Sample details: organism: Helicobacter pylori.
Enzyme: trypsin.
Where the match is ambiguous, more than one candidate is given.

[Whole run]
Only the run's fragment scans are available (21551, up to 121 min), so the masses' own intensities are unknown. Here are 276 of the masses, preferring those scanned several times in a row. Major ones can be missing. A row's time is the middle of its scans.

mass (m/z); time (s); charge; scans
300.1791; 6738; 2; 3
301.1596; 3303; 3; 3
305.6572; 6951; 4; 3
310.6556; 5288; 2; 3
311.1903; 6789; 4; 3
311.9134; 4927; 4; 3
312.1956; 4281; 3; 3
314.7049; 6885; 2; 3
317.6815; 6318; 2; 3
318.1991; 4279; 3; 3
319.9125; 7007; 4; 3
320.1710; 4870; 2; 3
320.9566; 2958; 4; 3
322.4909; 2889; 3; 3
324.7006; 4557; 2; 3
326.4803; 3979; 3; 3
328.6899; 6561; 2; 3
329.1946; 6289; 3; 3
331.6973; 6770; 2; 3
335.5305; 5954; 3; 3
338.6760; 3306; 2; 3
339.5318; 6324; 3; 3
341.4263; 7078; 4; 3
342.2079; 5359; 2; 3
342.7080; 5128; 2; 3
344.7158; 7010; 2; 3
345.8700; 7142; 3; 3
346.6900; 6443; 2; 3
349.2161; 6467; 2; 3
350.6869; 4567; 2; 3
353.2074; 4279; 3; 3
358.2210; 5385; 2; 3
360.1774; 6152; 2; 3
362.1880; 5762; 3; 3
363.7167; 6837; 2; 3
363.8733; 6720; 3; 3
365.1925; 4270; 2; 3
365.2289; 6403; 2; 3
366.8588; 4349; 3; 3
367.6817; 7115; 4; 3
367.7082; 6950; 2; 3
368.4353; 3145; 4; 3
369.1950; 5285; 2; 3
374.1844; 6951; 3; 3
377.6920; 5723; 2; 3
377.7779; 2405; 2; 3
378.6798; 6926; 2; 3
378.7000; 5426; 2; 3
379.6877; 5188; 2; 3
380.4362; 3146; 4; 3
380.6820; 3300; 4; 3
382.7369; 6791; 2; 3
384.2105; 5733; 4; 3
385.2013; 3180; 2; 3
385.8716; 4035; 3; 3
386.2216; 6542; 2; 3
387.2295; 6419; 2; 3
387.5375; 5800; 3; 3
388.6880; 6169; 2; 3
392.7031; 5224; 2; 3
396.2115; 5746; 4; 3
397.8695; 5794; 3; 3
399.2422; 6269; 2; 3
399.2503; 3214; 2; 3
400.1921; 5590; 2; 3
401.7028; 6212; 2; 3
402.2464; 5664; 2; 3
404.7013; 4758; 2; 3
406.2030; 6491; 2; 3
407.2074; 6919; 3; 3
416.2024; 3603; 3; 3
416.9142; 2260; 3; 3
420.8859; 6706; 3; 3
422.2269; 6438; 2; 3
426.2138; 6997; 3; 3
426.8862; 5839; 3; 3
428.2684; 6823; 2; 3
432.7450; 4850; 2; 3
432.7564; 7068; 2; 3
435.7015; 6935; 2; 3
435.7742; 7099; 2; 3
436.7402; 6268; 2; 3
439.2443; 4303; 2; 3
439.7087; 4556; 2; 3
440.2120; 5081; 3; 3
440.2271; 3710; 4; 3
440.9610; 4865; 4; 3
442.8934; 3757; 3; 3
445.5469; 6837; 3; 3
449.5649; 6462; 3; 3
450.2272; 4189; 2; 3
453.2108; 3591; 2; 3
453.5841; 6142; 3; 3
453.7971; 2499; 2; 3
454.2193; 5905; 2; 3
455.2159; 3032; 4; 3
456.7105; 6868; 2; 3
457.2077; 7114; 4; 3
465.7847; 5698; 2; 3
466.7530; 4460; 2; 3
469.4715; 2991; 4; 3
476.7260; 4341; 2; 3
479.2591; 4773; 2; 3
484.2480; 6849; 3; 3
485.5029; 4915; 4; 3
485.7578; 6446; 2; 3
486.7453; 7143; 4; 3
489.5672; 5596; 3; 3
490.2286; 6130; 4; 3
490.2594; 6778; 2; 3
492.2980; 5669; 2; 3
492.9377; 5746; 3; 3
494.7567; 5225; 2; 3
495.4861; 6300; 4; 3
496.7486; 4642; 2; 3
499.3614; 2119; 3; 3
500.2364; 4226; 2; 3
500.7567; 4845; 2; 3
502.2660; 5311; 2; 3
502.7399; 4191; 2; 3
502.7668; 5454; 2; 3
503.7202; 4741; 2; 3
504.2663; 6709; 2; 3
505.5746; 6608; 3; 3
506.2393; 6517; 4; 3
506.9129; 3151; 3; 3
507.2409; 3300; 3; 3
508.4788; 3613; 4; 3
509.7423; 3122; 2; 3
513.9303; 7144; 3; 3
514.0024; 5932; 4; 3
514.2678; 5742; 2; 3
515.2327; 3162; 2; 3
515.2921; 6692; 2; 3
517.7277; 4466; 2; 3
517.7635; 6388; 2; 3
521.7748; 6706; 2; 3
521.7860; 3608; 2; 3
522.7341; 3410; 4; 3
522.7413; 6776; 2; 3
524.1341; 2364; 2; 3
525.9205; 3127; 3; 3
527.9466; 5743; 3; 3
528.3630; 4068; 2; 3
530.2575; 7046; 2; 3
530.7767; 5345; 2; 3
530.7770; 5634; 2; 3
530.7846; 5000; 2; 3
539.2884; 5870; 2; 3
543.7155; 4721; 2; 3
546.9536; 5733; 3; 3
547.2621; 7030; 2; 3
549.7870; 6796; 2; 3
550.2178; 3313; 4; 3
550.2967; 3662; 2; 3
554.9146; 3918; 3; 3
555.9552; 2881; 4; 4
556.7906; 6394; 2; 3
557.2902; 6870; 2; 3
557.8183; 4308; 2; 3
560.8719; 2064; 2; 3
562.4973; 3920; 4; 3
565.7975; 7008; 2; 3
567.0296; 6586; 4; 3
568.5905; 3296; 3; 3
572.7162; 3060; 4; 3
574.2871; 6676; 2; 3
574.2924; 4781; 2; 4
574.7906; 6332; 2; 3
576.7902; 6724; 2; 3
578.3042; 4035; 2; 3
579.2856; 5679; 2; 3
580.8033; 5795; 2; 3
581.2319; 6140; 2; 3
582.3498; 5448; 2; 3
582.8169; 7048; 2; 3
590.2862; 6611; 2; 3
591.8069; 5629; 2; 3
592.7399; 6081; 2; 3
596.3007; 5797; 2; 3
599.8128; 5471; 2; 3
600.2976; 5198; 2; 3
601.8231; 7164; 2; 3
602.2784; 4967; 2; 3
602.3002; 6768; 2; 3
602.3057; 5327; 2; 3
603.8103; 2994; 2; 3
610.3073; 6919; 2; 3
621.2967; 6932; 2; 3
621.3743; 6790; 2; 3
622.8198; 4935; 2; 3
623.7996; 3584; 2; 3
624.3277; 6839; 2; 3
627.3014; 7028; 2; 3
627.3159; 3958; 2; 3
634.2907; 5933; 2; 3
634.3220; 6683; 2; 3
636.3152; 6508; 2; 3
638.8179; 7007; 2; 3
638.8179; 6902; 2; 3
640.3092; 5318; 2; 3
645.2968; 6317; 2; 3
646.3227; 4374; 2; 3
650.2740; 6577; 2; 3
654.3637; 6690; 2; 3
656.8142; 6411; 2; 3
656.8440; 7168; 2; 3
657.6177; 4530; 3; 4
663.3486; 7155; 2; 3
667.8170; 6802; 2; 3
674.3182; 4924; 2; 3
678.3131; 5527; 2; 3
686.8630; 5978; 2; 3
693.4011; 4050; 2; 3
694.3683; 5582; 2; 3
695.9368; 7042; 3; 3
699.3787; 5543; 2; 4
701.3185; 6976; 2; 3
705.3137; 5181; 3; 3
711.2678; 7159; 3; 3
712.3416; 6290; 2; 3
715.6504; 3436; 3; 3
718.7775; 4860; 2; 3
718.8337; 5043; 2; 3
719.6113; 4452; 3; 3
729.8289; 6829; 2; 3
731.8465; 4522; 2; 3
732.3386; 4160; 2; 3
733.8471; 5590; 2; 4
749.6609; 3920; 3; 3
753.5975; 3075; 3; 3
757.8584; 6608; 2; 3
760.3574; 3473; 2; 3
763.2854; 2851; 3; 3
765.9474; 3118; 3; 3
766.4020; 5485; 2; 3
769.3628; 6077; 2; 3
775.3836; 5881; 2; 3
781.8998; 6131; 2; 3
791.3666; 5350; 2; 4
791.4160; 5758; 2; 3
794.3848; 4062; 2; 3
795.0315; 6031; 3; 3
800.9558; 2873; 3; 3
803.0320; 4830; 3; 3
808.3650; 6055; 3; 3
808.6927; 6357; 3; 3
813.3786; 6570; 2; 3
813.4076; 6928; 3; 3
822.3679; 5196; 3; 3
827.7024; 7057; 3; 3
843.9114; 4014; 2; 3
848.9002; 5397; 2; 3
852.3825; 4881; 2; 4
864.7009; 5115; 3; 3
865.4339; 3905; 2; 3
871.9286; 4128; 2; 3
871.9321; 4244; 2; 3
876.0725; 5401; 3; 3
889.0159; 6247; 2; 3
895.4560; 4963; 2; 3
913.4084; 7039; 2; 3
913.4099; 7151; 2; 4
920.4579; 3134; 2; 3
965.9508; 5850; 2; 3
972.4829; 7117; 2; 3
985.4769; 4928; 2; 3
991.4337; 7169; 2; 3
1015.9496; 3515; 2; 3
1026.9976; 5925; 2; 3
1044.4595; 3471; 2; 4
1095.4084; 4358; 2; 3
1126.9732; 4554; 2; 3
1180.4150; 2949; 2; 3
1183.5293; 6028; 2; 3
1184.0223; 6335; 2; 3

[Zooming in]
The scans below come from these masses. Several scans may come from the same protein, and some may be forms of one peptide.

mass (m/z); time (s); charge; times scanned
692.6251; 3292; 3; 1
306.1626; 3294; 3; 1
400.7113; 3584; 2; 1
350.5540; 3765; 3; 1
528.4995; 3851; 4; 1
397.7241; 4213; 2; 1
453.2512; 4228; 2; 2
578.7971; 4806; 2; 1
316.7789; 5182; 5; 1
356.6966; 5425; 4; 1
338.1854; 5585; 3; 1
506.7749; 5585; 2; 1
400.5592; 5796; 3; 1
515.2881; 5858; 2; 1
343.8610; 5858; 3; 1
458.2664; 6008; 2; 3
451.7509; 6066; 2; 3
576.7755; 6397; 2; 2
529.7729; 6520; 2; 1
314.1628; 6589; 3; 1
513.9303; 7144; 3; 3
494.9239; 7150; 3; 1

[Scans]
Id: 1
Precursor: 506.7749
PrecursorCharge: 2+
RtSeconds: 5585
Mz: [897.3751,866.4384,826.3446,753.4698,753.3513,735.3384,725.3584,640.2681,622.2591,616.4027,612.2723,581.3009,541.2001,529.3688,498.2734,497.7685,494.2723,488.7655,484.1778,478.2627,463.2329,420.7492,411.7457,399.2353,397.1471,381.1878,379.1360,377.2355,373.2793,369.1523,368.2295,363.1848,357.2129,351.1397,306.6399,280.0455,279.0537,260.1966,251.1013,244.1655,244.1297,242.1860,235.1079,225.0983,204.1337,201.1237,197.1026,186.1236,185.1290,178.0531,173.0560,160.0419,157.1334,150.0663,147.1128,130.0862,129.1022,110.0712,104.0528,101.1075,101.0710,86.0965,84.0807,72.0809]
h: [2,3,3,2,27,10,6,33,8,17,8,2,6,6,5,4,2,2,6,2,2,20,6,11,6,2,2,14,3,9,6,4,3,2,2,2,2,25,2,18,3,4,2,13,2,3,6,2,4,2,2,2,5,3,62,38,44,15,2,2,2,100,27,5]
Candidates:
#1 GDSHSGVIIK	99%
Source protein: Uncharacterized protein (AA973_07015, A0A1A9HA58)
Peaks accounted for:
  72.0809 immonium V
  84.0807 immonium K-NH3
  86.0965 immonium L/I
  101.1075 immonium K
  110.0712 immonium H
  129.1022 y1-H2O+
  130.0862 y1-NH3+
  147.1128 y1+
  173.0560 b2+
  197.1026 internal SH-CO
  225.0983 internal SH
  242.1860 y2-H2O+
  244.1297 internal SGV
  260.1966 y2+
  357.2129 internal SGVI
  368.2295 y7-H2O++
  369.1523 a4+
  373.2793 y3+
  377.2355 y7++
  379.1360 b4-H2O+
  381.1878 internal HSGV
  397.1471 b4+
  411.7457 y8-H2O++
  420.7492 y8++
  478.2627 y9++
  484.1778 b5+
  497.7685 prec-H2O++
  498.2734 prec-H2O++ iso1
  529.3688 y5+
  541.2001 b6+
  612.2723 a7+
  616.4027 y6+
  622.2591 b7-H2O+
  640.2681 b7+
  725.3584 a8+
  735.3384 b8-H2O+
  753.3513 b8+
  753.4698 y7+
  866.4384 b9+

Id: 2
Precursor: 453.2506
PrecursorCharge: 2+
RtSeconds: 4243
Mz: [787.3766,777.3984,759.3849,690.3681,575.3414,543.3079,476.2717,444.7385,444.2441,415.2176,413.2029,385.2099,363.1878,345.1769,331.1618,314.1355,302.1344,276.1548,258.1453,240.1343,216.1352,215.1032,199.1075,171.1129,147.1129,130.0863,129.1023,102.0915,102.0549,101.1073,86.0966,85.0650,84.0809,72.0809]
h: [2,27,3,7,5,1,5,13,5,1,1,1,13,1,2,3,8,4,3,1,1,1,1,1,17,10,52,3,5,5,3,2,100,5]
Candidates:
#1 KSDVLSEK	99%
Source protein: Biopolymer transport protein ExbB (exbB, O25897)
Peaks accounted for:
  72.0809 immonium V
  84.0809 immonium K-NH3
  86.0966 immonium L/I
  101.1073 a1+
  102.0549 immonium E
  129.1023 y1-H2O+
  130.0863 y1-NH3+
  147.1129 y1+
  199.1075 b2-NH3+
  215.1032 internal DV
  216.1352 b2+
  258.1453 y2-H2O+
  276.1548 y2+
  302.1344 internal SDV
  314.1355 b3-NH3+
  331.1618 b3+
  345.1769 y3-H2O+
  363.1878 y3+
  413.2029 b4-NH3+
  415.2176 internal SDVL
  444.2441 prec-H2O++
  444.7385 prec-NH3++
  476.2717 y4+
  575.3414 y5+
  690.3681 y6+
  759.3849 b7+
  777.3984 y7+

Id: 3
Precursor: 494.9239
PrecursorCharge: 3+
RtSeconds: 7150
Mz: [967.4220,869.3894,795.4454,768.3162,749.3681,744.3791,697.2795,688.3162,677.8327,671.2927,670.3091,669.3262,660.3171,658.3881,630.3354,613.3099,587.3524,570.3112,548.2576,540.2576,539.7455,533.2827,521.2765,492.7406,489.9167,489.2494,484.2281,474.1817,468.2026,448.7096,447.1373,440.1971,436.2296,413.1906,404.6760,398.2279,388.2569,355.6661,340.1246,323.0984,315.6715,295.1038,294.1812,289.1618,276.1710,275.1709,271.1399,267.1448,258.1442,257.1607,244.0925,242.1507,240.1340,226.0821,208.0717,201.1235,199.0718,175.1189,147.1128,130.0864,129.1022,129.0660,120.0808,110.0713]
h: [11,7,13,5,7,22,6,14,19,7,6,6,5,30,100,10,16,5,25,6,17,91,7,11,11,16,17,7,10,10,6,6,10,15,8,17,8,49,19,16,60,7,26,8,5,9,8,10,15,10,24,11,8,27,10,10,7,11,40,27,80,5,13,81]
Candidates:
#1 KDDDTLHAAQLQK	99%
Source protein: Cyclopropane-fatty-acyl-phospholipid synthase (cfa, A0AAD1DD86)
Peaks accounted for:
  110.0713 immonium H
  129.1022 y1-H2O+
  130.0864 y1-NH3+
  147.1128 y1+
  257.1607 y2-H2O+
  258.1442 y2-NH3+
  271.1399 internal AAQ
  275.1709 y2+
  294.1812 y5++
  388.2569 y3+
  398.2279 y7++
  404.6760 b7-NH3++
  413.1906 b7++
  440.1971 b8-NH3++
  447.1373 internal DDDT
  448.7096 b8++
  474.1817 b4+
  484.2281 b9++
  489.2494 prec-NH3+++
  539.7455 b10-NH3++
  548.2576 b10++
  587.3524 y5+
  658.3881 y6+
  660.3171 b12-NH3++
  669.3262 y12-NH3++
  670.3091 b6-H2O+
  671.2927 b6-NH3+
  677.8327 y12++
  688.3162 b6+
  795.4454 y7+

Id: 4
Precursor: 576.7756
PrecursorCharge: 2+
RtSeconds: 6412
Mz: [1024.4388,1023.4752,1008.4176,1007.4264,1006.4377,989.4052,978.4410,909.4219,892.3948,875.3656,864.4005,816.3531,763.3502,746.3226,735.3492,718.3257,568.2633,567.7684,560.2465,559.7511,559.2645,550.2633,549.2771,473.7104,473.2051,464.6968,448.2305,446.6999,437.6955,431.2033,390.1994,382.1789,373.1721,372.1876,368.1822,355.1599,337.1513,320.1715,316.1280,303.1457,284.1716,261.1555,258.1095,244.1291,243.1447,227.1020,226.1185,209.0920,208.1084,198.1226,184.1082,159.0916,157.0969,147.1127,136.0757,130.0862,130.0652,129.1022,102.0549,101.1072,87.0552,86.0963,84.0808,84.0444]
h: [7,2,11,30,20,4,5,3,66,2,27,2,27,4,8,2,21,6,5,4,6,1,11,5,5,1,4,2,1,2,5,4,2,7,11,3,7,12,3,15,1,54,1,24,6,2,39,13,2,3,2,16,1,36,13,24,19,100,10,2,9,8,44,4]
Candidates:
#1 YRQEWENK	99%
Source protein: CTP synthase (pyrG, Q9ZM99)
Peaks accounted for:
  84.0444 immonium E-H2O
  84.0808 immonium K-NH3
  87.0552 immonium N
  101.1072 immonium K
  102.0549 immonium E
  129.1022 y1-H2O+
  130.0862 y1-NH3+
  136.0757 immonium Y
  147.1127 y1+
  159.0916 immonium W
  243.1447 y2-H2O+
  244.1291 y2-NH3+
  258.1095 internal QE
  261.1555 y2+
  303.1457 b2-NH3+
  316.1280 internal EW
  320.1715 b2+
  372.1876 y3-H2O+
  373.1721 y3-NH3+
  382.1789 b5++
  390.1994 y3+
  431.2033 b3-NH3+
  437.6955 b6-H2O++
  446.6999 b6++
  448.2305 b3+
  559.2645 b4-H2O+
  560.2465 b4-NH3+
  567.7684 prec-H2O++
  568.2633 prec-NH3++
  746.3226 b5-NH3+
  763.3502 b5+
  816.3531 y6-NH3+
  864.4005 a6+
  875.3656 b6-NH3+
  892.3948 b6+
  978.4410 a7+
  989.4052 b7-NH3+
  1006.4377 b7+

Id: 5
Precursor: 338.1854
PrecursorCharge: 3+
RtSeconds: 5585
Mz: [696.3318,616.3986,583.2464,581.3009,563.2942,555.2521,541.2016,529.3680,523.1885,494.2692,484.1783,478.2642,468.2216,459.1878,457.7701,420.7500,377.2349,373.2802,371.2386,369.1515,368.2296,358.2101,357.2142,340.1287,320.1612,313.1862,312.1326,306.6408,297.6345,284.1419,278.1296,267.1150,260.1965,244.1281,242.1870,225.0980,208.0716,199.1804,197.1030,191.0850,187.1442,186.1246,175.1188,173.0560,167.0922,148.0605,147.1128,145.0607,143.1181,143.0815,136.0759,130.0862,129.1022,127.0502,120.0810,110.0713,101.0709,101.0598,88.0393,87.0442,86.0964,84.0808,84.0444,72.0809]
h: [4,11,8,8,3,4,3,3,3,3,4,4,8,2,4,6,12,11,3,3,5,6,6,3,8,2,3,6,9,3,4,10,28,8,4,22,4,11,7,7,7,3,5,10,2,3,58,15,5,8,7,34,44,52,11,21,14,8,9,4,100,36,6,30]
The same neutral mass as scan 1, in a different charge state and at about the same time. The peaks in common include scan 1's y1+, y2+, y3+, y5+, y6+, y7++, y8++ and y9++.
Candidates:
#1 GDSHSGVIIK	99%
Source protein: Uncharacterized protein (AA973_07015, A0A1A9HA58)
Peaks accounted for:
  72.0809 immonium V
  84.0808 immonium K-NH3
  86.0964 immonium L/I
  88.0393 immonium D
  110.0713 immonium H
  129.1022 y1-H2O+
  130.0862 y1-NH3+
  145.0607 a2+
  147.1128 y1+
  173.0560 b2+
  187.1442 y3++
  197.1030 internal SH-CO
  225.0980 internal SH
  242.1870 y2-H2O+
  244.1281 internal SGV
  260.1965 y2+
  312.1326 internal SHS
  357.2142 internal SGVI
  368.2296 y7-H2O++
  369.1515 internal SHSG
  373.2802 y3+
  377.2349 y7++
  420.7500 y8++
  478.2642 y9++
  484.1783 b5+
  523.1885 b6-H2O+
  529.3680 y5+
  541.2016 b6+
  616.3986 y6+

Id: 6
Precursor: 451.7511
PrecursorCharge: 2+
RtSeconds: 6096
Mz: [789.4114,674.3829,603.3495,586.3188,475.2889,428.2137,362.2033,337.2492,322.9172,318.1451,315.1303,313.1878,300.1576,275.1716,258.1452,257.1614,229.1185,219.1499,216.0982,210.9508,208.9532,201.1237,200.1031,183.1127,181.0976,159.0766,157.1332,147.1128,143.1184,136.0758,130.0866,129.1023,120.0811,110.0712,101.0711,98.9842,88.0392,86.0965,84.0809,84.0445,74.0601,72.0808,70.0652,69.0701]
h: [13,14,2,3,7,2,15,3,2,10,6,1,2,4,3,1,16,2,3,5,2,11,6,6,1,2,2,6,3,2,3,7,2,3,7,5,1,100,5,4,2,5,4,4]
Candidates:
#1 IDAQISQK	99%
Source protein: Histidine kinase (HPATCC43504_00038, A0AAD1DB59)
Peaks accounted for:
  84.0445 immonium Q-NH3
  84.0809 immonium K-NH3
  86.0965 immonium L/I
  88.0392 immonium D
  101.0711 immonium Q
  129.1023 y1-H2O+
  130.0866 y1-NH3+
  147.1128 y1+
  200.1031 internal AQ
  201.1237 a2+
  216.0982 internal SQ
  229.1185 b2+
  257.1614 y2-H2O+
  258.1452 y2-NH3+
  275.1716 y2+
  300.1576 b3+
  313.1878 internal AQI
  315.1303 internal DAQ
  362.2033 y3+
  428.2137 b4+
  475.2889 y4+
  586.3188 y5-NH3+
  603.3495 y5+
  674.3829 y6+
  789.4114 y7+

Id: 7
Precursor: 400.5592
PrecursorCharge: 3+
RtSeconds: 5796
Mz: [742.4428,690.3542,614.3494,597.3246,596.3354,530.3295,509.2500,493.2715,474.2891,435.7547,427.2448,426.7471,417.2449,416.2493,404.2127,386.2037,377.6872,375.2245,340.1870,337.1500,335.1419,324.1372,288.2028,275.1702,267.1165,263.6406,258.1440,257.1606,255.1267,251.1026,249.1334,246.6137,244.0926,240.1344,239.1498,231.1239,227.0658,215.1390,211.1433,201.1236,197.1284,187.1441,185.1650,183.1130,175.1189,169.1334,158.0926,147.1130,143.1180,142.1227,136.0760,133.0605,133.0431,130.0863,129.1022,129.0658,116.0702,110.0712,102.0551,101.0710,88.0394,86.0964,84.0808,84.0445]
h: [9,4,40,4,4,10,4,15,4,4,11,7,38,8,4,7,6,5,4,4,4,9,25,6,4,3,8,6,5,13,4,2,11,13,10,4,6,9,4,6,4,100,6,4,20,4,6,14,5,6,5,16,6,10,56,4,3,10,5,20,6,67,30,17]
Candidates:
#1 LSEQKPIEQK	25%
#2 LSEQKPLEQK	25%
#3 ISEQKPIEQK	25%
#4 ISEQKPLEQK	25%
The I/L forms fit the peaks equally well.
Source protein: Basal-body rod modification protein FlgD (flgD, A0A377RUD8)
Peaks accounted for (best match):
  84.0445 immonium E-H2O
  84.0808 immonium K-NH3
  86.0964 immonium L/I
  101.0710 immonium Q
  102.0551 immonium E
  129.1022 y1-H2O+
  130.0863 y1-NH3+
  147.1130 y1+
  183.1130 b2-H2O+
  201.1236 b2+
  257.1606 y2-H2O+
  258.1440 y2-NH3+
  275.1702 y2+
  340.1870 internal PIE
  386.2037 y3-H2O+
  404.2127 y3+
  426.7471 y7-H2O++
  427.2448 y7-NH3++
  435.7547 y7++
  596.3354 y5-H2O+
  597.3246 y5-NH3+
  614.3494 y5+
  742.4428 y6+

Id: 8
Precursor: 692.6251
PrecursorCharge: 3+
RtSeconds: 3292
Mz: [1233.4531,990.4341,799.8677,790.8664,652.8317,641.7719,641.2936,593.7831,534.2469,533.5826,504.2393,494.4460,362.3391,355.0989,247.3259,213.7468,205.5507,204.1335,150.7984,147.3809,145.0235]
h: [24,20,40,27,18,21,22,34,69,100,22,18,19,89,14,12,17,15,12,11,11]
Candidates: none found

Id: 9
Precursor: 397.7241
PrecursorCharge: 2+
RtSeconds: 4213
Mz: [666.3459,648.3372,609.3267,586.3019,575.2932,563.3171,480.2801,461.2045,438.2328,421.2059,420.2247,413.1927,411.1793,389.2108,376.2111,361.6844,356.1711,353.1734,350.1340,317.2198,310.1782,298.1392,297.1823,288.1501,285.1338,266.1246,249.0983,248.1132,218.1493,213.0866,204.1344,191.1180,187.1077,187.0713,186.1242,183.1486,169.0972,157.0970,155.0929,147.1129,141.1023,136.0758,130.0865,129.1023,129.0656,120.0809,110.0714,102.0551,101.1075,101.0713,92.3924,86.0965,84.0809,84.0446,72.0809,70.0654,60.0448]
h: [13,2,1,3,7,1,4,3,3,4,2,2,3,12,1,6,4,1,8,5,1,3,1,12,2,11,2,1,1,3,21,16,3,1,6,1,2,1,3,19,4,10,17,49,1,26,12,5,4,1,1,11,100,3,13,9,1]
Candidates:
#1 KGEYLGK	99%
Source protein: CTP synthase (pyrG, Q9ZM99)
Peaks accounted for:
  84.0446 immonium E-H2O
  84.0809 immonium K-NH3
  86.0965 immonium L/I
  101.1075 a1+
  102.0551 immonium E
  129.1023 y1-H2O+
  130.0865 y1-NH3+
  136.0758 immonium Y
  147.1129 y1+
  169.0972 b2-NH3+
  186.1242 b2+
  187.1077 y2-NH3+
  204.1344 y2+
  298.1392 b3-NH3+
  317.2198 y3+
  350.1340 internal GEY
  389.2108 prec-NH3++
  461.2045 b4-NH3+
  480.2801 y4+
  609.3267 y5+
  648.3372 b6+
  666.3459 y6+

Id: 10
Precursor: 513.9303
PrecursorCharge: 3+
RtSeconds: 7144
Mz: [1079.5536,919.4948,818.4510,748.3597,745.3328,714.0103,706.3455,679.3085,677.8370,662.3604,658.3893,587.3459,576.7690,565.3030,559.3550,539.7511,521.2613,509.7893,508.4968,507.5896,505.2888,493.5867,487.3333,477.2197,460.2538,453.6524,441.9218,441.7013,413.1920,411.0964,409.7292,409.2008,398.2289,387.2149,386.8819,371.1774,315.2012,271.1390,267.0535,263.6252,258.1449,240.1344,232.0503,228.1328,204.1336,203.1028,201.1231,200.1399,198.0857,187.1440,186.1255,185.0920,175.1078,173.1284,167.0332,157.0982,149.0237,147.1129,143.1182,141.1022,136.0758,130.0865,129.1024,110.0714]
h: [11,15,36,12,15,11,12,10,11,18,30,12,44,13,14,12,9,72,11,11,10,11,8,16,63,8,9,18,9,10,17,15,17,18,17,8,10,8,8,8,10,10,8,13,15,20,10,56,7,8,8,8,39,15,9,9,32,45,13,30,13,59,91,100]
Candidates:
#1 K[Carbamidomethyl]DDDTLHAAQLQK	35%
#2 KD[Carbamidomethyl]DDTLHAAQLQK	10%
#3 [Carbamidomethyl]-KDDDTLHAAQLQK	10%
#4 KDD[Carbamidomethyl]DTLHAAQLQK	10%
These differ only in where the modification sits.
Source protein: Cyclopropane-fatty-acyl-phospholipid synthase (cfa, A0AAD1DD86), if the peptide is right
Peaks accounted for (best match):
  110.0714 immonium H
  129.1024 y1-H2O+
  130.0865 y1-NH3+
  147.1129 y1+
  258.1449 y2-NH3+
  271.1390 internal AAQ
  398.2289 y7++
  441.7013 b7++
  477.2197 b8++
  505.2888 y9++
  576.7690 b10++
  587.3459 y5+
  658.3893 y6+
  677.8370 y12++
  745.3328 b6+

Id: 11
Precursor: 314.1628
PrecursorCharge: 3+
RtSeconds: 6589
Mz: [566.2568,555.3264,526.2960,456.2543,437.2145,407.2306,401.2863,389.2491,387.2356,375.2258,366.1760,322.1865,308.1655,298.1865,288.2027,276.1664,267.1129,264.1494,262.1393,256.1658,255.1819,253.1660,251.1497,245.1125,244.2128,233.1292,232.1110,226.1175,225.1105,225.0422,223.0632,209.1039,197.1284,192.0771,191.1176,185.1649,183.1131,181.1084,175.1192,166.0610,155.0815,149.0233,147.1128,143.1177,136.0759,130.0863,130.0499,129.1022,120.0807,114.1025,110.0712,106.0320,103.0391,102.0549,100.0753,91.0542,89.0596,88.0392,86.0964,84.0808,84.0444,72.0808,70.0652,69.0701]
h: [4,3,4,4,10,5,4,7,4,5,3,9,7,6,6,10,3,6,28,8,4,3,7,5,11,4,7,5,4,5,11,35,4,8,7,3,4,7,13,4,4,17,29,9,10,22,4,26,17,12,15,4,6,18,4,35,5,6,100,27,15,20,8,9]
Candidates:
#1 AHLDELDK	95%
Source protein: tRNA threonylcarbamoyladenosine biosynthesis protein TsaE (BB413_07535, A0A2A6XF61)
Peaks accounted for:
  84.0444 immonium E-H2O
  84.0808 immonium K-NH3
  86.0964 immonium L/I
  88.0392 immonium D
  102.0549 immonium E
  110.0712 immonium H
  129.1022 y1-H2O+
  130.0863 y1-NH3+
  147.1128 y1+
  181.1084 a2+
  209.1039 b2+
  245.1125 y2-NH3+
  262.1393 y2+
  322.1865 b3+
  366.1760 internal HLD
  375.2258 y3+
  437.2145 b4+
  566.2568 b5+

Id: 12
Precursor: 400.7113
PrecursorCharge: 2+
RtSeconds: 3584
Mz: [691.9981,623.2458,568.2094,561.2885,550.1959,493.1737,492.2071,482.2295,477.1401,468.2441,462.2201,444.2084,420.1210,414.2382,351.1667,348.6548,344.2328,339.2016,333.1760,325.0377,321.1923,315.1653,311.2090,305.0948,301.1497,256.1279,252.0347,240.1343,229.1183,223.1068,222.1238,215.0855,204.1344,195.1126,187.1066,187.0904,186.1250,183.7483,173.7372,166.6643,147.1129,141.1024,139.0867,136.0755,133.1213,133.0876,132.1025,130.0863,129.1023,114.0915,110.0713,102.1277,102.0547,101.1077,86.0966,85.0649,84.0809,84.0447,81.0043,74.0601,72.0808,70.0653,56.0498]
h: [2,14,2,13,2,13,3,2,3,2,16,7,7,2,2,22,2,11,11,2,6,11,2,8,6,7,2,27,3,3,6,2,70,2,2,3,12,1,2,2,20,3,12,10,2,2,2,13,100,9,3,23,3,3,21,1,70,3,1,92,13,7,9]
Candidates:
#1 [Gln->pyro-Glu]-QKVEEGK	99%
Source protein: DNA-binding protein HU (HGK51_04090, A0ABD7CCD5)
Peaks accounted for:
  72.0808 immonium V
  84.0447 a1+
  84.0809 immonium K-NH3
  101.1077 immonium K
  102.0547 immonium E
  129.1023 y1-H2O+
  130.0863 y1-NH3+
  147.1129 y1+
  186.1250 y2-H2O+
  187.1066 y2-NH3+
  204.1344 y2+
  222.1238 b2-H2O+
  223.1068 b2-NH3+
  240.1343 b2+
  311.2090 a3+
  315.1653 y3-H2O+
  321.1923 b3-H2O+
  333.1760 y3+
  339.2016 b3+
  444.2084 y4-H2O+
  462.2201 y4+
  468.2441 b4+
  561.2885 y5+

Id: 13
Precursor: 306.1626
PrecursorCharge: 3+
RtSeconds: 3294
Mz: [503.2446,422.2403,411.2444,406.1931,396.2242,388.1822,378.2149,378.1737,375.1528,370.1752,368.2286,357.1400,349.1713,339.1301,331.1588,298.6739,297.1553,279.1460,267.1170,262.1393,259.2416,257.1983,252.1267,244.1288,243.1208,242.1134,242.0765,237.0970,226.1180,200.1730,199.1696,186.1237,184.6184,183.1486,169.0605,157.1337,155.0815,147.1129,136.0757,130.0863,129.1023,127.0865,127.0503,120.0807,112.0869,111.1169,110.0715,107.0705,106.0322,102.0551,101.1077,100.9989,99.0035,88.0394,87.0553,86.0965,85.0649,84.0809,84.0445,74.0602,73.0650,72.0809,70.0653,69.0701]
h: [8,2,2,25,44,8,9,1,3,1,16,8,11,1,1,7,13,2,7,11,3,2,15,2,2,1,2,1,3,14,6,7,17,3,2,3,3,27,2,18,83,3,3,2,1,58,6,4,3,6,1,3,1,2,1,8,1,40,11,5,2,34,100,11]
Candidates:
#1 EGKVPGSDK	99%
Source protein: DNA-binding protein HU (HGK51_04090, A0ABD7CCD5)
Peaks accounted for:
  70.0653 immonium P
  72.0809 immonium V
  74.0602 y1++
  84.0445 immonium E-H2O
  84.0809 immonium K-NH3
  88.0394 immonium D
  101.1077 immonium K
  102.0551 a1+
  127.0865 internal PG-CO
  129.1023 y1-H2O+
  130.0863 y1-NH3+
  147.1129 y1+
  155.0815 internal PG
  169.0605 b2-H2O+
  186.1237 internal GK
  242.1134 internal PGS
  243.1208 y5-H2O++
  244.1288 y2-H2O+
  252.1267 y5++
  262.1393 y2+
  297.1553 b3-H2O+
  331.1588 y3-H2O+
  349.1713 y3+
  357.1400 internal PGSD
  388.1822 y4-H2O+
  396.2242 b4-H2O+
  406.1931 y4+
  503.2446 y5+

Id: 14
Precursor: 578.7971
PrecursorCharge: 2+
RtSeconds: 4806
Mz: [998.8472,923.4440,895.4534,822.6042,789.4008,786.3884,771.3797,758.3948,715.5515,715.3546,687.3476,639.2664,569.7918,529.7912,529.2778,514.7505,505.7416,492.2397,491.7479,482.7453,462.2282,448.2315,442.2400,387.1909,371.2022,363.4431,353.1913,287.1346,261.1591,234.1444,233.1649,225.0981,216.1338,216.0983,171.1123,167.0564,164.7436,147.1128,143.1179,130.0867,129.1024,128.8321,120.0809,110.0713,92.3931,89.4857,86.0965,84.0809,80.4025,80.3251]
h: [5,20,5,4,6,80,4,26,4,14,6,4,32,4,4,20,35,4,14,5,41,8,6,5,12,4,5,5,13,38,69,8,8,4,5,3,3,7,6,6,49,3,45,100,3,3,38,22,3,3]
Candidates:
#1 RVE[Carbamidomethyl]SWAHSK	35%
#2 [Carbamidomethyl]-RVESWAHSK	30%
These differ only in where the modification sits.
Source protein: Fumarate reductase iron-sulfur subunit (frdB, Q9ZMP1), if the peptide is right
Peaks accounted for (best match):
  84.0809 immonium K-NH3
  110.0713 immonium H
  129.1024 y1-H2O+
  130.0867 y1-NH3+
  147.1128 y1+
  216.1338 y2-H2O+
  225.0981 internal HS
  234.1444 y2+
  353.1913 y3-H2O+
  371.2022 y3+
  442.2400 b3+
  462.2282 b7++
  491.7479 y8-H2O++
  492.2397 y8-NH3++
  505.7416 b8++
  529.2778 b4+
  569.7918 prec-H2O++
  715.3546 b5+
  758.3948 a6+
  786.3884 b6+
  895.4534 a7+
  923.4440 b7+

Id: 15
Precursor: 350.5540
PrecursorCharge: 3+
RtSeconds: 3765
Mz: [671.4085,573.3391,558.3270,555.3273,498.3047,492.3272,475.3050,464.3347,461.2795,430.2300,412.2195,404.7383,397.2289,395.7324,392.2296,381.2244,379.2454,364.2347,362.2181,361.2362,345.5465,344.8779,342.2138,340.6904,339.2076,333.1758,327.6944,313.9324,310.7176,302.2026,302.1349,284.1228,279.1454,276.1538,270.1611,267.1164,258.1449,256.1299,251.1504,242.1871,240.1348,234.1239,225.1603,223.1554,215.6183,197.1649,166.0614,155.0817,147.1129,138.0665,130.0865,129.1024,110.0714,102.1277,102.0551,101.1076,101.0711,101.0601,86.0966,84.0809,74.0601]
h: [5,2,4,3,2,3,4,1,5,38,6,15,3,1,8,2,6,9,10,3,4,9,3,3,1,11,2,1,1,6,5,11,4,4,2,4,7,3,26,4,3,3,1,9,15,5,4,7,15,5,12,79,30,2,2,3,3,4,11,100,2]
Candidates:
#1 KLHLKPGEK	99%
Source protein: Cyclopropane-fatty-acyl-phospholipid synthase (cfa, A0AAD1DD86)
Peaks accounted for:
  74.0601 y1++
  84.0809 immonium K-NH3
  86.0966 immonium L/I
  101.1076 a1+
  102.0551 immonium E
  110.0714 immonium H
  129.1024 y1-H2O+
  130.0865 y1-NH3+
  147.1129 y1+
  155.0817 internal PG
  215.6183 y4++
  223.1554 internal LH-CO
  225.1603 b2-NH3+
  242.1871 b2+
  251.1504 internal LH
  258.1449 y2-H2O+
  270.1611 y7+++
  276.1538 y2+
  284.1228 internal PGE
  302.2026 b5-NH3++
  310.7176 b5++
  327.6944 y6-NH3++
  333.1758 y3+
  344.8779 prec-NH3+++
  361.2362 b3-H2O+
  362.2181 b3-NH3+
  364.2347 internal LHL
  379.2454 b3+
  395.7324 y7-H2O++
  404.7383 y7++
  412.2195 y4-H2O+
  430.2300 y4+
  461.2795 y8++
  464.3347 a4+
  475.3050 b4-NH3+
  492.3272 b4+
  558.3270 y5+
  671.4085 y6+

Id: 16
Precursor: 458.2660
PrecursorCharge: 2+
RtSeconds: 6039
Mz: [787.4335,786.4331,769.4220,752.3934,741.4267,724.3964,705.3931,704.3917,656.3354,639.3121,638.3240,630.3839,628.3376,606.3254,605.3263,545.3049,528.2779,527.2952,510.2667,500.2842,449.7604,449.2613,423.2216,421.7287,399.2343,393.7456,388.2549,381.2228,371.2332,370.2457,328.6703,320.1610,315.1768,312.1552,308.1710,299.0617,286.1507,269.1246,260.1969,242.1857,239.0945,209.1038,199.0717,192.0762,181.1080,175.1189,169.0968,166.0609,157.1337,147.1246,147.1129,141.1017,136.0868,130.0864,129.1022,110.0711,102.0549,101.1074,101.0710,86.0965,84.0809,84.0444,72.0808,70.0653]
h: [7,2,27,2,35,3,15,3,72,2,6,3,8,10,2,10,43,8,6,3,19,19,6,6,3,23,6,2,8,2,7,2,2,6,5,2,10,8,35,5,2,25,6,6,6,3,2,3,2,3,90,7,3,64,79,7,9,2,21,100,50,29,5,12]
Candidates:
#1 ERLEQLK	75%
#2 ERIEQLK	25%
The I/L forms fit the peaks equally well.
Source protein: Flagellar motor switch protein FliN (BB432_02670, A0AAX0RJ65)
Peaks accounted for (best match):
  84.0444 immonium E-H2O
  84.0809 immonium K-NH3
  86.0965 immonium L/I
  101.0710 immonium Q
  101.1074 immonium K
  102.0549 a1+
  129.1022 y1-H2O+
  130.0864 y1-NH3+
  147.1129 y1+
  242.1857 y2-H2O+
  260.1969 y2+
  269.1246 b2-NH3+
  286.1507 b2+
  320.1610 b5-NH3++
  328.6703 b5++
  370.2457 y3-H2O+
  381.2228 b3-H2O+
  388.2549 y3+
  393.7456 y6++
  399.2343 b3+
  449.2613 prec-H2O++
  449.7604 prec-H2O++ iso1
  500.2842 a4+
  510.2667 b4-H2O+
  527.2952 internal RLEQ
  528.2779 b4+
  628.3376 a5+
  630.3839 y5+
  638.3240 b5-H2O+
  639.3121 b5-NH3+
  656.3354 b5+
  741.4267 a6+
  752.3934 b6-NH3+
  769.4220 b6+

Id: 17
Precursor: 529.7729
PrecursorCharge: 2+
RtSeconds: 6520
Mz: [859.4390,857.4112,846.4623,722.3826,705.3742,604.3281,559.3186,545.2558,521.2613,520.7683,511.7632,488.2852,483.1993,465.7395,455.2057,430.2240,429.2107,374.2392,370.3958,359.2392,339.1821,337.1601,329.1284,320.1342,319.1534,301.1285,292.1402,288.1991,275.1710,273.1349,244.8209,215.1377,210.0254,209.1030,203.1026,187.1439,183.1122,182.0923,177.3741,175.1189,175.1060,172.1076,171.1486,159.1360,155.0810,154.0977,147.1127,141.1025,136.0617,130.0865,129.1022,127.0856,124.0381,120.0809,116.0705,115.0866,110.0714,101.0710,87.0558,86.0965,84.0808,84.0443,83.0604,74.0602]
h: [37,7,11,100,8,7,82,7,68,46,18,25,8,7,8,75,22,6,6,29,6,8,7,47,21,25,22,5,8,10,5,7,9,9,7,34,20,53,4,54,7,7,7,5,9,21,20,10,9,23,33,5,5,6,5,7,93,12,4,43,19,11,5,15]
Candidates:
#1 QAHYAEALR	99%
Source protein: Histidine kinase (HPATCC43504_00038, A0AAD1DB59)
Peaks accounted for:
  84.0443 immonium E-H2O
  86.0965 immonium L/I
  101.0710 a1+
  110.0714 immonium H
  172.1076 a2+
  175.1189 y1+
  182.0923 b2-H2O+
  209.1030 internal AH
  273.1349 internal HY-CO
  288.1991 y2+
  301.1285 internal HY
  319.1534 b3-H2O+
  320.1342 b3-NH3+
  337.1601 b3+
  359.2392 y3+
  430.2240 y7++
  465.7395 y8++
  483.1993 b4-NH3+
  488.2852 y4+
  520.7683 prec-H2O++
  521.2613 prec-NH3++
  559.3186 y5+
  722.3826 y6+
  859.4390 y7+

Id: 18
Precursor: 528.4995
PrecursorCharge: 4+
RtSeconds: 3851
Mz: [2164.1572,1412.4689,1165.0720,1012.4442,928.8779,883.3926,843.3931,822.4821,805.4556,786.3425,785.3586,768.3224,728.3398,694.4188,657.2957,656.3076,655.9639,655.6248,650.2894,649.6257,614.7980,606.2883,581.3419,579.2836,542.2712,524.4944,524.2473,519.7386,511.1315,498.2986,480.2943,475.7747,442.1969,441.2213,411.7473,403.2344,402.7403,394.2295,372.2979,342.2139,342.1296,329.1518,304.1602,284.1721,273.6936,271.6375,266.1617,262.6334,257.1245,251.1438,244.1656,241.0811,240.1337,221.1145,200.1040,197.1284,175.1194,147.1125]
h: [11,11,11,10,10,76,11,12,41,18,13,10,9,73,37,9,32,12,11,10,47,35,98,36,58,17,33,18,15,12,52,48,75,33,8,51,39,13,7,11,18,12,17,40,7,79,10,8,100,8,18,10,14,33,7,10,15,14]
Candidates:
#1 KQEETQRQEAPEDTHER	99%
Source protein: Uncharacterized protein (HG562_01950, A0AAE7TS88)
Peaks accounted for:
  175.1194 y1+
  221.1145 y3++
  240.1337 b2-NH3+
  262.6334 y4-H2O++
  271.6375 y4++
  304.1602 y2+
  329.1518 y5++
  342.1296 internal PED
  441.2213 y3+
  442.1969 y7++
  524.2473 prec-NH3++++
  524.4944 prec-NH3++++ iso1
  542.2712 y4+
  579.2836 b9++
  606.2883 b10-NH3++
  614.7980 b10++
  657.2957 y5+
  768.3224 y6-H2O+
  785.3586 b13++
  786.3425 y6+
  883.3926 y7+

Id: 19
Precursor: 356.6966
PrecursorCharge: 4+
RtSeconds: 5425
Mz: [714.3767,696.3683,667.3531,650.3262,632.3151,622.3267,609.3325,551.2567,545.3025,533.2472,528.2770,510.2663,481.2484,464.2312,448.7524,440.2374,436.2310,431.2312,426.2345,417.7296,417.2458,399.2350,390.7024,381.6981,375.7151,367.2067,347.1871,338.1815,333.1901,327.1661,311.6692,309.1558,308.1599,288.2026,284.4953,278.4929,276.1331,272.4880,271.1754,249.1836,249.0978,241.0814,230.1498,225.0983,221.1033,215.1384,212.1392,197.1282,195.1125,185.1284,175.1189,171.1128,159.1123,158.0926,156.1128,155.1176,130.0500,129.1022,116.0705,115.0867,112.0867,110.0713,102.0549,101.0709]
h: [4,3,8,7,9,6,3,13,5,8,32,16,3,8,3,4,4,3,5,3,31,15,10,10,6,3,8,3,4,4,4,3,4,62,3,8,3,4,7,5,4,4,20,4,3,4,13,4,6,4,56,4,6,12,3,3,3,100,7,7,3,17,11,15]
Candidates:
#1 TKPTQHSVQELR	98%
Source protein: CTP synthase (pyrG, Q9ZM99)
Peaks accounted for:
  101.0709 immonium Q
  102.0549 immonium E
  110.0713 immonium H
  112.0867 immonium R-NH3
  158.0926 y1-NH3+
  175.1189 y1+
  212.1392 b2-H2O+
  225.0983 internal HS
  230.1498 b2+
  271.1754 y2-NH3+
  288.2026 y2+
  309.1558 internal PTQ-H2O
  327.1661 internal PTQ
  338.1815 b6-H2O++
  347.1871 b6++
  381.6981 b7-H2O++
  390.7024 b7++
  399.2350 y3-H2O+
  417.2458 y3+
  431.2312 b8-H2O++
  440.2374 b8++
  528.2770 y4-NH3+
  545.3025 y4+
  551.2567 internal PTQHS
  650.3262 internal PTQHSV
  714.3767 y6-NH3+

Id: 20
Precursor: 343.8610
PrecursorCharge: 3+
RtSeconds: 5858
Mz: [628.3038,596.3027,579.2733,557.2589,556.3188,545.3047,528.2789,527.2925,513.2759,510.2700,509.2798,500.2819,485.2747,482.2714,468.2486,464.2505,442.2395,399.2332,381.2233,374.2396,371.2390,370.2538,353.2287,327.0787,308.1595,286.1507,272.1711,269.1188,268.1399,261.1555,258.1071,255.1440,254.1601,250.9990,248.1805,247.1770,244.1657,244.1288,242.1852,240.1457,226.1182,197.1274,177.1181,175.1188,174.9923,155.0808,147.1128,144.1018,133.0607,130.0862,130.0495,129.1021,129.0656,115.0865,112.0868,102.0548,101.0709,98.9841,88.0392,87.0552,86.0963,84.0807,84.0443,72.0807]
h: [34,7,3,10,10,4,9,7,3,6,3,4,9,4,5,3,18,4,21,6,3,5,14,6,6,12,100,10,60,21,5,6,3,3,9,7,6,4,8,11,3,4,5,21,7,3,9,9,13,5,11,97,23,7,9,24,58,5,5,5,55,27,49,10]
Candidates:
#1 ERLEQLKN	99%
Source protein: Flagellar motor switch protein FliN (BB432_02670, A0AAX0RJ65)
Peaks accounted for:
  84.0443 immonium E-H2O
  84.0807 immonium K-NH3
  86.0963 immonium L/I
  87.0552 immonium N
  101.0709 immonium Q
  102.0548 a1+
  112.0868 immonium R-NH3
  133.0607 y1+
  244.1288 y2-NH3+
  261.1555 y2+
  268.1399 b2-H2O+
  286.1507 b2+
  371.2390 a3+
  374.2396 y3+
  381.2233 b3-H2O+
  399.2332 b3+
  485.2747 y4-NH3+
  500.2819 a4+
  510.2700 b4-H2O+
  527.2925 internal RLEQ
  528.2789 b4+

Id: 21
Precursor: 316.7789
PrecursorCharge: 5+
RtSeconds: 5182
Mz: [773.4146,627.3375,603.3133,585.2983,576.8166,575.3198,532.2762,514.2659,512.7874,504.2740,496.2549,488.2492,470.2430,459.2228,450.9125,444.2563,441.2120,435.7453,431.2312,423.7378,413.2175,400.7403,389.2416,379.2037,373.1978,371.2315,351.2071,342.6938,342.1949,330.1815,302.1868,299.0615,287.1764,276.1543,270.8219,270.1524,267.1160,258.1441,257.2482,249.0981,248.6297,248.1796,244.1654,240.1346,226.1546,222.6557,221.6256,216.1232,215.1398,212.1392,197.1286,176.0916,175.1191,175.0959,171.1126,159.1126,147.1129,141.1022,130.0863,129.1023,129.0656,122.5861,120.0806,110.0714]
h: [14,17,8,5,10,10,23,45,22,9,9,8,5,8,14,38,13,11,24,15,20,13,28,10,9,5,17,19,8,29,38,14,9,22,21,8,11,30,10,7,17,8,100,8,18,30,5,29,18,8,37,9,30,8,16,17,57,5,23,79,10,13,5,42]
Candidates:
#1 TKPTQHSVQELRR	99%
Source protein: CTP synthase (pyrG, Q9ZM99)
Peaks accounted for:
  110.0714 immonium H
  175.1191 y1+
  212.1392 b2-H2O+
  222.6557 y3++
  287.1764 y4++
  342.1949 y8+++
  342.6938 y5-NH3++
  351.2071 y5++
  400.7403 y6++
  431.2312 b8-H2O++
  435.7453 y7-NH3++
  444.2563 y7++
  450.9125 y11+++
  504.2740 b9++
  512.7874 y8++
  576.8166 y9++
  627.3375 y10++

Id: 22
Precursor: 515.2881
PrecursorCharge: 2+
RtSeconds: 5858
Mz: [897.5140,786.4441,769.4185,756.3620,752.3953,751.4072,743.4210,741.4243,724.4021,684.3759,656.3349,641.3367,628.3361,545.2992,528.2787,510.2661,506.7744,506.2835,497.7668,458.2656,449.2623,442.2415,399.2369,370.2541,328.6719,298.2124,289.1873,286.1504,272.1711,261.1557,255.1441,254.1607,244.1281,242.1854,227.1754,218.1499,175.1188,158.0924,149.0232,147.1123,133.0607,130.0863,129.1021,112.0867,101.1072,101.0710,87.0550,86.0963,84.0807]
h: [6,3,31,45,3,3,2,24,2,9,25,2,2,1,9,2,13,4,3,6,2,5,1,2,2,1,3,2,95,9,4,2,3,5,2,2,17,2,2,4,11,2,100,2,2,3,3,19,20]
The same neutral mass as scan 20, in a different charge state and at about the same time. The peaks in common include scan 20's b2+, b3+, b4+, y1+ and y2+.
Candidates:
#1 ERLEQLKN	99%
Source protein: Flagellar motor switch protein FliN (BB432_02670, A0AAX0RJ65)
Peaks accounted for:
  84.0807 immonium K-NH3
  86.0963 immonium L/I
  87.0550 immonium N
  101.0710 immonium Q
  101.1072 immonium K
  112.0867 immonium R-NH3
  133.0607 y1+
  244.1281 y2-NH3+
  261.1557 y2+
  286.1504 b2+
  328.6719 b5++
  399.2369 b3+
  449.2623 b7++
  506.2835 prec-H2O++
  506.7744 prec-NH3++
  510.2661 b4-H2O+
  528.2787 b4+
  656.3349 b5+
  741.4243 a6+
  751.4072 b6-H2O+
  752.3953 b6-NH3+
  769.4185 b6+
  897.5140 b7+

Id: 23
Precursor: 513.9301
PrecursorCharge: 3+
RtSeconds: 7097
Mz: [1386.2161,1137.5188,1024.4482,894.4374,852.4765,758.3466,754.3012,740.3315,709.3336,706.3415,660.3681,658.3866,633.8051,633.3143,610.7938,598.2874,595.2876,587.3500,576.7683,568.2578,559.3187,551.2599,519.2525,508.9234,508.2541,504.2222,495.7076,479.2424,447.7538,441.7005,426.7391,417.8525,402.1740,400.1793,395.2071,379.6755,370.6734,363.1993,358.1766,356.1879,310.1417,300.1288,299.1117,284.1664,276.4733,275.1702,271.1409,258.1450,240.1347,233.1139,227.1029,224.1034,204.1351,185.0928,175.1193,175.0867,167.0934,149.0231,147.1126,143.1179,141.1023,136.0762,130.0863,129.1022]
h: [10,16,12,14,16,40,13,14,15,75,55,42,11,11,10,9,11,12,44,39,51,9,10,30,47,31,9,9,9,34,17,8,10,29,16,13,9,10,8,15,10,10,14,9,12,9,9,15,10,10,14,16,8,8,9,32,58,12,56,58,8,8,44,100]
Against scan 3, this peptide measures about 57.02 Da heavier. The peaks in common include that scan's y1+, y2+, y5+ and y6+. Shifted by that mass, divided by the ion's charge: that scan's b7++ to 441.7005, b10++ to 576.7683, y7+ to 852.4765, y7++ to 426.7391, y12++ to 706.3415.
Candidates:
#1 KDDDTLH[Carbamidomethyl]AAQLQK	90%
Source protein: Cyclopropane-fatty-acyl-phospholipid synthase (cfa, A0AAD1DD86)
Peaks accounted for:
  129.1022 y1-H2O+
  130.0863 y1-NH3+
  147.1126 y1+
  227.1029 b2-NH3+
  258.1450 y2-NH3+
  271.1409 internal AAQ
  275.1702 y2+
  426.7391 y7++
  441.7005 b7++
  504.2222 b9-NH3++
  508.2541 prec-NH3+++
  568.2578 b10-NH3++
  576.7683 b10++
  587.3500 y5+
  633.3143 b11++
  658.3866 y6+
  706.3415 y12++
  852.4765 y7+

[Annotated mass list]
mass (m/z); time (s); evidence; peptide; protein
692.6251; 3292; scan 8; unlabelled; -
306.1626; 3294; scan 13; EGKVPGSDK; DNA-binding protein HU (A0ABD7CCD5)
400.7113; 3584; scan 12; [Gln->pyro-Glu]-QKVEEGK; DNA-binding protein HU (A0ABD7CCD5)
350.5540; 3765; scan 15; KLHLKPGEK; cfa
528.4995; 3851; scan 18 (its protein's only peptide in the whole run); KQEETQRQEAPEDTHER; Uncharacterized protein (A0AAE7TS88) (rests on one peptide)
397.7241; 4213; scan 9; KGEYLGK; pyrG
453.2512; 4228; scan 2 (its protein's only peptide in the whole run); KSDVLSEK; exbB (rests on one peptide)
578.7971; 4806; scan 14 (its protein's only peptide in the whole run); RVE[Carbamidomethyl]SWAHSK (only a guess); frdB, if the peptide is right (rests on one peptide)
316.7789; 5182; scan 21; TKPTQHSVQELRR; pyrG
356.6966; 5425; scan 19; TKPTQHSVQELR; pyrG
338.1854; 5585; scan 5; GDSHSGVIIK; Uncharacterized protein (A0A1A9HA58)
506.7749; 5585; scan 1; GDSHSGVIIK; Uncharacterized protein (A0A1A9HA58)
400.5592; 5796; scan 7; LSEQKPIEQK (I or L uncertain); flgD
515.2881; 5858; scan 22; ERLEQLKN; Flagellar motor switch protein FliN (A0AAX0RJ65)
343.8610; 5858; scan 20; ERLEQLKN; Flagellar motor switch protein FliN (A0AAX0RJ65)
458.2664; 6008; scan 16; ERLEQLK (I or L uncertain); Flagellar motor switch protein FliN (A0AAX0RJ65)
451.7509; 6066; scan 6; IDAQISQK; Histidine kinase (A0AAD1DB59)
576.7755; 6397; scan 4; YRQEWENK; pyrG
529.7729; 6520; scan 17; QAHYAEALR; Histidine kinase (A0AAD1DB59)
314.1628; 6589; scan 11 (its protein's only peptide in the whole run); AHLDELDK; tRNA threonylcarbamoyladenosine biosynthesis protein TsaE (A0A2A6XF61) (rests on one peptide)
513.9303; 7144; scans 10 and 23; KDDDTLH[Carbamidomethyl]AAQLQK; cfa
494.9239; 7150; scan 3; KDDDTLHAAQLQK; cfa

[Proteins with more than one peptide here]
- Scans 3, 15 and 23: 2 peptides of Cyclopropane-fatty-acyl-phospholipid synthase (cfa, A0AAD1DD86). These scans cover residues 137-149 and 156-164 of its 389 residues. Scan 10 may belong here too.
- Scans 4, 9, 19 and 21: 4 peptides of CTP synthase (pyrG, Q9ZM99). These scans cover residues 106-112, 189-201 and 476-483 of its 538 residues.
- Scans 6 and 17: 2 peptides of Histidine kinase (HPATCC43504_00038, A0AAD1DB59). These scans cover residues 23-31 and 107-114 of its 203 residues.
- Scans 12 and 13: 2 peptides of DNA-binding protein HU (HGK51_04090, A0ABD7CCD5). These scans cover residues 60-68 and 88-94 of its 94 residues.
- Scans 16, 20 and 22: 2 peptides of Flagellar motor switch protein FliN (BB432_02670, A0AAX0RJ65). These scans cover residues 280-287 of its 287 residues.